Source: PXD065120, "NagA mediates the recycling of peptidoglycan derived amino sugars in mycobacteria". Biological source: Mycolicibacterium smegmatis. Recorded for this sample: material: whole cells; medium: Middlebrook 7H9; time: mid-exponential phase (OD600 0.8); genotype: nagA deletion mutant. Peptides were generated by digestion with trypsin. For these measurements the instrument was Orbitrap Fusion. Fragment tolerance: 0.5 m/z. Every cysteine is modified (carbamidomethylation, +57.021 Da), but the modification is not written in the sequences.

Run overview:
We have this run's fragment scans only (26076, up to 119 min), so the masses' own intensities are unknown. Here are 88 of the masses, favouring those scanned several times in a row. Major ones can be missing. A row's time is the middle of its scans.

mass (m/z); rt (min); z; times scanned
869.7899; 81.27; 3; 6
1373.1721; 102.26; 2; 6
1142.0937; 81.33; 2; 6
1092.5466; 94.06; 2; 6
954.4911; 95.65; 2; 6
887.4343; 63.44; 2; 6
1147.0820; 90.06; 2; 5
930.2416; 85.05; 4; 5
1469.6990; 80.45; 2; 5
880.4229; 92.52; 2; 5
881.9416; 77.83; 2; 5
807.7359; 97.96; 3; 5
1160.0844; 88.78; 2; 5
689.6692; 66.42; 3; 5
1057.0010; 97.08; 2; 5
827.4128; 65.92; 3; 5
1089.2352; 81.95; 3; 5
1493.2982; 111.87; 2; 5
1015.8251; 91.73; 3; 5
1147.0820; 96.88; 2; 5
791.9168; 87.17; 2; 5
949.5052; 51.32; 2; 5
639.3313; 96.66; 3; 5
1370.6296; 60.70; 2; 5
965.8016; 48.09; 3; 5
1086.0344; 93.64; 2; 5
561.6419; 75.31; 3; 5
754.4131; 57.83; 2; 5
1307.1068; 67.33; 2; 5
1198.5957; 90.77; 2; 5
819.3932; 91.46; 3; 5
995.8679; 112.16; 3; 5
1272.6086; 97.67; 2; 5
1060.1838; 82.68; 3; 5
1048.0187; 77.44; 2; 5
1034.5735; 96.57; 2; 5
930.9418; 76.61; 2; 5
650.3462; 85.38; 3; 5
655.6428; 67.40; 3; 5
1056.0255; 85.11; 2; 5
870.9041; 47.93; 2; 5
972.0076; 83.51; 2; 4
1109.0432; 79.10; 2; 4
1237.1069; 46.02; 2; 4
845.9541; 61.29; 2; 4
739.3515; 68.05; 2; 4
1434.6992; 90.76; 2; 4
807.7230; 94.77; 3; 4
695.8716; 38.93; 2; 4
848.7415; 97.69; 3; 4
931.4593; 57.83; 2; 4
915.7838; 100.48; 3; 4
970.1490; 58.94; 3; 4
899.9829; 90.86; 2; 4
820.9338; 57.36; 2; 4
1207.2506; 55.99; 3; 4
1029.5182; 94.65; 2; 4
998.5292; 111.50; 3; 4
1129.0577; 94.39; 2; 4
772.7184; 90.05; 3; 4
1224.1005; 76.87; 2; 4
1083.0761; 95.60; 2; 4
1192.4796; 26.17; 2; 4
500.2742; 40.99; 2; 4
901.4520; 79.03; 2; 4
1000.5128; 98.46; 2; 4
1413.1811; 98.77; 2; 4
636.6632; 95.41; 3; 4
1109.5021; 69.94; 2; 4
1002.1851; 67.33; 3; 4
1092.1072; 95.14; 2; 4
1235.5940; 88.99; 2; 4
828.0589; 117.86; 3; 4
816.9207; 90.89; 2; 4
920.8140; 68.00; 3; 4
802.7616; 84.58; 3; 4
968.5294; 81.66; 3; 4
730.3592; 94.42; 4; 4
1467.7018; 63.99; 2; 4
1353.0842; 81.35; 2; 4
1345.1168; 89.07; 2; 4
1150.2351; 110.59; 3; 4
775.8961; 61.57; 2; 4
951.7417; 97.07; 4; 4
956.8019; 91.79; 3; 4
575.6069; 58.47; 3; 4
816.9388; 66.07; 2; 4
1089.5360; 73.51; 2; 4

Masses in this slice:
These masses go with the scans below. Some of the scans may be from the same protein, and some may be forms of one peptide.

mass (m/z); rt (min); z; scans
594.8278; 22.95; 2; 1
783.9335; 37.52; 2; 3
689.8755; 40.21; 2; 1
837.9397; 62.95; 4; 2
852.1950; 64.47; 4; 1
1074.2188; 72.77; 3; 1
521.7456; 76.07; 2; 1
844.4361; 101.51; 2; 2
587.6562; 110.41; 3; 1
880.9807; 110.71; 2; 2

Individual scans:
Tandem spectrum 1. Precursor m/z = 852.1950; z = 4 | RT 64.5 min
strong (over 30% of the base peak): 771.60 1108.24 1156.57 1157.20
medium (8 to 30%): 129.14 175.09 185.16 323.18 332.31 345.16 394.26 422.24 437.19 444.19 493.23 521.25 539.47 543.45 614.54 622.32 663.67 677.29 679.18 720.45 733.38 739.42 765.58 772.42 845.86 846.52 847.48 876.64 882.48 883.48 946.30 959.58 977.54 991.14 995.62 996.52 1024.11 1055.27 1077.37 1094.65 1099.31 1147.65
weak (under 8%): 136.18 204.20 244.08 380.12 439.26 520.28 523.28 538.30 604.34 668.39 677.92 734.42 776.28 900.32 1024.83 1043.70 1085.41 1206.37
Suggested sequence: QGPGVVTAGDIVPPAGVTVHNPDMHIATLNDKGK [0.90]
Explained peaks:
771.60 y22(3+)
1156.57 y22(2+)
1108.24 y21(2+)
846.52 y8
422.24 b5-NH3
882.48 b10
739.42 a9 or y21(3+)
995.62 b11 or y18(2+)
332.31 y3
720.45 y13(2+)
1094.65 b12
129.14 y1-H2O
323.18 b4-NH3
521.25 b6-NH3
977.54 b11-H2O
1099.31 y21-H2O(2+)
614.54 y11(2+)
847.48 y8 iso1
883.48 b10 iso1
622.32 b7-NH3
946.30 y17(2+)
959.58 y9
1206.37 y23(2+)
439.26 b5
538.30 b6
204.20 y2
520.28 b6-H2O

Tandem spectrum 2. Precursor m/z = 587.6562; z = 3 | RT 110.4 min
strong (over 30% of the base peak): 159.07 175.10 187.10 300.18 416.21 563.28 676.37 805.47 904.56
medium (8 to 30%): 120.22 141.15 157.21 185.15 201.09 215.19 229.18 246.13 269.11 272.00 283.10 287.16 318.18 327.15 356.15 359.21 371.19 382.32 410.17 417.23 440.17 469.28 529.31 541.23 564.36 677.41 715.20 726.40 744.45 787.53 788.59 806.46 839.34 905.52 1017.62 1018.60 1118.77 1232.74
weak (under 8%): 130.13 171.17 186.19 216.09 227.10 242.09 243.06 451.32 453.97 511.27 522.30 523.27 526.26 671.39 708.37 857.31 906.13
Suggested sequence: DALASAGGTLVELFGLAR [0.99]
Explained peaks:
563.28 y5
805.47 y7
416.21 y4
676.37 y6
904.56 y8
300.18 b3
187.10 b2
159.07 a2
175.10 y1
806.46 y7 iso1
229.18 y2-NH3
905.52 y8 iso1
677.41 y6 iso1
564.36 y5 iso1
1017.62 y9
371.19 b4
417.23 y4 iso1
246.13 y2
359.21 y3
440.17 b5-H2O
1018.60 y9 iso1
744.45 b9
529.31 b6
1118.77 y10
1232.74 y12
511.27 b6-H2O
857.31 b10

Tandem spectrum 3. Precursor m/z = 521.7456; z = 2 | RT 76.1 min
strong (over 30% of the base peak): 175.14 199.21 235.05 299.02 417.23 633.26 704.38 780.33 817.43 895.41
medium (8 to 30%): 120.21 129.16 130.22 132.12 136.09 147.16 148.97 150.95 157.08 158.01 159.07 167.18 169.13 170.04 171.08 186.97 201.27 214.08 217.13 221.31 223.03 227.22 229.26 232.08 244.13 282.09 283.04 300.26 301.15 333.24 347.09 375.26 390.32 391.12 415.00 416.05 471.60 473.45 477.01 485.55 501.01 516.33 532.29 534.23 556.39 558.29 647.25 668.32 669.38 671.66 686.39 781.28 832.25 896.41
Suggested sequence: FDFTDLER [0.99]
Explained peaks:
780.33 y6
175.14 y1
417.23 y3
235.05 a2
895.41 y7
633.26 y5
157.08 y1-H2O
532.29 y4
896.41 y7 iso1
781.28 y6 iso1

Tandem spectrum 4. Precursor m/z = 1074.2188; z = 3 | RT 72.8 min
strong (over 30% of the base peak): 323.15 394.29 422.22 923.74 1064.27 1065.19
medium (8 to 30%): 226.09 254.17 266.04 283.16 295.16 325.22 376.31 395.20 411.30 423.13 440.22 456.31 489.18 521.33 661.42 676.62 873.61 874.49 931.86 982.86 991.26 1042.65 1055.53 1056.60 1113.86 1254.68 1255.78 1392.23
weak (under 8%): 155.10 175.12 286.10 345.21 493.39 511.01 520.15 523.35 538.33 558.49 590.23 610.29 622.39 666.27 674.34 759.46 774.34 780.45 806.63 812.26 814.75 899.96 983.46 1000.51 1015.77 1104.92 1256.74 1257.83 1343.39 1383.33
Relative to scan 1, this peptide measures about 185.12 Da lighter. The peaks in common include scan 1's b6. Moved by the same mass, divided by the ion's charge: scan 1's y8 to 661.42 (y6 here), y9 to 774.34 (y7 here), y21(2+) to 1015.77 (y19(2+) here), y22(2+) to 1064.27 (y20(2+) here), y23(2+) to 1113.86 (y21(2+) here).
Suggested sequence: QGPGVVTAGDIVPPAGVTVHNPDMHIATLNDK [0.90]
Explained peaks:
1064.27 y20(2+)
323.15 b4-NH3
422.22 b5-NH3
1254.68 y11
661.42 y6
1255.78 y11 iso1
376.31 y3
931.86 y17(2+)
411.30 a5
283.16 b3
1113.86 y21(2+)
423.13 b5-NH3 iso1
489.18 y4
521.33 b6-NH3
1042.65 y9
456.31 y8(2+)
622.39 b7-NH3
590.23 y5
538.33 b6
1015.77 y19(2+)
774.34 y7

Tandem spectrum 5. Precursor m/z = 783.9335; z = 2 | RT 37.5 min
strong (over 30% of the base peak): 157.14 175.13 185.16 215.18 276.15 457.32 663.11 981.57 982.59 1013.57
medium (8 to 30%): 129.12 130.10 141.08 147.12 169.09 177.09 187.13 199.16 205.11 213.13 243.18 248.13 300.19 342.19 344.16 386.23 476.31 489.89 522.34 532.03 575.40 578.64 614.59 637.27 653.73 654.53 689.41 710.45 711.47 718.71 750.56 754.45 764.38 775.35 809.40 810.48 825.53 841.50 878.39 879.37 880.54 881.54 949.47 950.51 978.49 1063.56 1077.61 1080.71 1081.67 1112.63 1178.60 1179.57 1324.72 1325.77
Suggested sequence: AIGSGTVTAVSTPIHR [0.99]
Explained peaks:
981.57 y9
175.13 y1
185.16 b2
157.14 a2 or y1-H2O
710.45 y6
880.54 y8
522.34 y4
809.40 y7
1080.71 y10
881.54 y8 iso1
711.47 y6 iso1
1081.67 y10 iso1
386.23 b5
1325.77 y13

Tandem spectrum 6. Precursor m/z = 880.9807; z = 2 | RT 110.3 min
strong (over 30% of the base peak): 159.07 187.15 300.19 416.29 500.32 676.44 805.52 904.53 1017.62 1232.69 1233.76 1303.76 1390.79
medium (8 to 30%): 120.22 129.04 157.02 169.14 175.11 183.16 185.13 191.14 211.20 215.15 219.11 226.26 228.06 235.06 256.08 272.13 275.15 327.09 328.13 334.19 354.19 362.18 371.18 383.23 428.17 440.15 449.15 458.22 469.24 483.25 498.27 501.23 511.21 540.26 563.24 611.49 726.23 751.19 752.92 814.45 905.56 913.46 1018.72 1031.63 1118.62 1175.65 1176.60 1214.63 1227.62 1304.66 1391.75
The same neutral mass as scan 2, in a different charge state and at about the same time. Shared peaks include scan 2's y4, y5, y6, y7, y8, y9, y10 and y12.
Suggested sequence: DALASAGGTLVELFGLAR [0.99]
Explained peaks:
1232.69 y12
300.19 b3
187.15 b2
500.32 y9-H2O(2+)
904.53 y8
1233.76 y12 iso1
1390.79 y14
1303.76 y13
805.52 y7
1017.62 y9
676.44 y6
416.29 y4
159.07 a2
1175.65 y11
1118.62 y10
440.15 b5-H2O
371.18 b4
1391.75 y14 iso1
120.22 immonium F
272.13 a3
175.11 y1
1304.66 y13 iso1
905.56 y8 iso1
563.24 y5
1176.60 y11 iso1
169.14 b2-H2O
458.22 b5
511.21 b6-H2O
1018.72 y9 iso1

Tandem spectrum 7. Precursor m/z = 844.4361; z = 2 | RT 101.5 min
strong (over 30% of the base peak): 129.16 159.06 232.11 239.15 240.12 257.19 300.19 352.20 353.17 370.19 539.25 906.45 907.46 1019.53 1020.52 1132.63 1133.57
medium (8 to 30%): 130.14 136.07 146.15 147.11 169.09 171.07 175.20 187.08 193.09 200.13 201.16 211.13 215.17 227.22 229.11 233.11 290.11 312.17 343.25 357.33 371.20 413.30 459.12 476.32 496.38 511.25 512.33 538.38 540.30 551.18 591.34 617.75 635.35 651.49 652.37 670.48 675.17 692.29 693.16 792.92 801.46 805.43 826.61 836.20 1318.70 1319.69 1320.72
Suggested sequence: QQLWLITLTDEDGR [0.99]
Explained peaks:
906.45 y8
232.11 y2
1019.53 y9
257.19 b2
240.12 b2-NH3
1132.63 y10
353.17 b3-NH3
159.06 immonium W
239.15 b2-H2O
539.25 b4-NH3
907.46 y8 iso1
352.20 b3-H2O
1133.57 y10 iso1
1020.52 y9 iso1
370.19 b3
476.32 y4
175.20 y1
1318.70 y11
805.43 y7
540.30 b4-NH3 iso1
692.29 y6
652.37 b5-NH3
538.38 b4-H2O
591.34 y5
229.11 a2
459.12 y4-NH3
651.49 b5-H2O
215.17 y2-NH3

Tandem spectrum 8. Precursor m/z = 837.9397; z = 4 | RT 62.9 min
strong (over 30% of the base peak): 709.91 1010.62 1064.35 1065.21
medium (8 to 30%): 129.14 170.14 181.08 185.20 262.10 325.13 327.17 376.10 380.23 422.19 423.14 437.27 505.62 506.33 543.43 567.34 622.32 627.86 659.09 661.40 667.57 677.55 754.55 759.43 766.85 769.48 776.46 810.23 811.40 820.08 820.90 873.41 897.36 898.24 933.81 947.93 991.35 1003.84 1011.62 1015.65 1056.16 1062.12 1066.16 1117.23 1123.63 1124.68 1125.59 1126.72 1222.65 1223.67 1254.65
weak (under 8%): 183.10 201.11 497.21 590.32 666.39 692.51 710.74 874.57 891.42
Compared with scan 4, the neutral mass is about 128.10 Da heavier. Recurring here: scan 4's y3, y5, y6, y11, y19(2+) and y20(2+). Moved by the same mass: that scan's b6 to 666.39 (b7 here).
Suggested sequence: KQGPGVVTAGDIVPPAGVTVHNPDMHIATLNDK [0.90]
Explained peaks:
1064.35 y20(2+)
709.91 y20(3+)
1010.62 b11
1222.65 b13
677.55 y19(3+)
1015.65 y19(2+)
1011.62 b11 iso1
129.14 y1-H2O or b2(2+)
991.35 b21(2+)
661.40 y6
1223.67 b13 iso1
1254.65 y11
1123.63 b12
567.34 b6
627.86 y11(2+)
262.10 y2
376.10 y3
666.39 b7
590.32 y5

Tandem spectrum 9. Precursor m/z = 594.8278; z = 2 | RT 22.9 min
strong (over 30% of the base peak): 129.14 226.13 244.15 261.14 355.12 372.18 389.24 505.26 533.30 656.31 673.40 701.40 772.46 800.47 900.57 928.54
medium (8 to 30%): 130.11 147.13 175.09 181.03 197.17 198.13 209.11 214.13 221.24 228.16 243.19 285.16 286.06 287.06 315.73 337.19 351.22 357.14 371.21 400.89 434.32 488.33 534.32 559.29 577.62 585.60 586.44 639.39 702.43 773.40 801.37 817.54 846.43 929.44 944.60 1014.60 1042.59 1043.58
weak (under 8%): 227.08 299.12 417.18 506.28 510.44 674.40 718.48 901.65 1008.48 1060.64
Suggested sequence: GRGYVPAVQNK [0.99]
Explained peaks:
701.40 b7
800.47 b8
129.14 y1-H2O
261.14 y2
533.30 b5
928.54 b9
372.18 y3-NH3
656.31 y6
244.15 y2-NH3
389.24 y3
371.21 y3-H2O
801.37 b8 iso1
147.13 y1
702.43 b7 iso1
315.73 b6(2+)
1042.59 b10
351.22 b7(2+)
243.19 a3 or y2-H2O
929.44 b9 iso1
488.33 y4
434.32 b4
400.89 b8(2+)
197.17 b2-NH3
1014.60 a10
559.29 y5
534.32 b5 iso1
639.39 y6-NH3
214.13 b2
417.18 b4-NH3

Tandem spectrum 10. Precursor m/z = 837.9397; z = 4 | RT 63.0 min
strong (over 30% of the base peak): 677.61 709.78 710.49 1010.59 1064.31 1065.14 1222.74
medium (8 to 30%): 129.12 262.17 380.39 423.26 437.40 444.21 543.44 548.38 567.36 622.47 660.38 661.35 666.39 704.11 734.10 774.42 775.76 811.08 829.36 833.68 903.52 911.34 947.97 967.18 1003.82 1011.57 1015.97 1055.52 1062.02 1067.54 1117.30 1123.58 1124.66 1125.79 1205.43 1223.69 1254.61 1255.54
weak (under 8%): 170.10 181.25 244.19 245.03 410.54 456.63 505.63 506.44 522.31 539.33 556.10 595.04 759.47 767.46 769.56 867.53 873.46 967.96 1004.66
Same precursor as scan 8 and at about the same time. Recurring here: that scan's b13, y2, y6, y11, y19(2+), y19(3+), y20(2+) and y20(3+).
Suggested sequence: KQGPGVVTAGDIVPPAGVTVHNPDMHIATLNDK [0.99]
Explained peaks:
1064.31 y20(2+)
709.78 y20(3+)
677.61 y19(3+)
1010.59 b11
1222.74 b13
1015.97 y19(2+)
1011.57 b11 iso1
1123.58 b12
661.35 y6
774.42 y7
129.12 y1-H2O or b2(2+)
967.18 y18(2+)
1124.66 b12 iso1
1254.61 y11
1223.69 b13 iso1
1255.54 y11 iso1
660.38 b14(2+)
666.39 b7
262.17 y2
567.36 b6
833.68 precursor-H2O(4+)
539.33 a6
867.53 a10
873.46 b19(2+)
505.63 b11(2+)
767.46 b8
244.19 y2-H2O

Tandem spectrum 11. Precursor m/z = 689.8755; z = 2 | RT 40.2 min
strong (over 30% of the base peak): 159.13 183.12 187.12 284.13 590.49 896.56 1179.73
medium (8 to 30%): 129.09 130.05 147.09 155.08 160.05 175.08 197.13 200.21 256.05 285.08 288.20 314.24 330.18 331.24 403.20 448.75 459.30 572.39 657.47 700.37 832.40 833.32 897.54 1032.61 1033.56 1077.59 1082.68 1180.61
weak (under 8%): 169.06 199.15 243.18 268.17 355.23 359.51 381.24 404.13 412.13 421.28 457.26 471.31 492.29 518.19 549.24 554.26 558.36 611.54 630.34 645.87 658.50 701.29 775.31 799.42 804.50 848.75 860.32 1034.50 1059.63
Suggested sequence: AQPGEPVQLGAGVR [0.99]
Explained peaks:
896.56 y9
1179.73 y12
183.12 b2-NH3
590.49 y12(2+)
1180.61 y12 iso1
700.37 y7
200.21 b2
459.30 y5
572.39 y6
897.54 y9 iso1
175.08 y1
1077.59 a12
1082.68 y11
448.75 y9(2+)
314.24 y3-NH3
331.24 y3
701.29 y7 iso1
799.42 y8

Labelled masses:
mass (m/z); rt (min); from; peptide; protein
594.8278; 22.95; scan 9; GRGYVPAVQNK; rpoA
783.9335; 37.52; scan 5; AIGSGTVTAVSTPIHR; Thioesterase superfamily protein (I7GA35)
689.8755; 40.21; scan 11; AQPGEPVQLGAGVR; Pyrimidine-nucleoside phosphorylase (A0QT13)
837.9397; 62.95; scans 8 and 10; KQGPGVVTAGDIVPPAGVTVHNPDMHIATLNDK; rpoA
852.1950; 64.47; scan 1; QGPGVVTAGDIVPPAGVTVHNPDMHIATLNDKGK; rpoA
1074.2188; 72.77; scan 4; QGPGVVTAGDIVPPAGVTVHNPDMHIATLNDK; rpoA
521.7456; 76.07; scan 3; FDFTDLER; Pyrimidine-nucleoside phosphorylase (A0QT13)
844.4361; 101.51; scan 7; QQLWLITLTDEDGR; Thioesterase superfamily protein (I7GA35)
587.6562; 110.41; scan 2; DALASAGGTLVELFGLAR; rpoA
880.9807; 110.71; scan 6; DALASAGGTLVELFGLAR; rpoA

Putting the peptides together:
- Scans 1, 2, 4, 6, 8, 9 and 10: 5 peptides of DNA-directed RNA polymerase subunit alpha (rpoA, A0QSL8). These scans cover residues 99-133, 143-153 and 206-223 of its 350 residues.
- Scans 3 and 11: 2 peptides of Pyrimidine-nucleoside phosphorylase (MSMEG_1675, A0QT13). These scans cover residues 55-62 and 345-358 of its 413 residues.
- Scans 5 and 7: 2 peptides of Thioesterase superfamily protein (MSMEI_3543, I7GA35). These scans cover residues 87-102 and 106-119 of its 135 residues.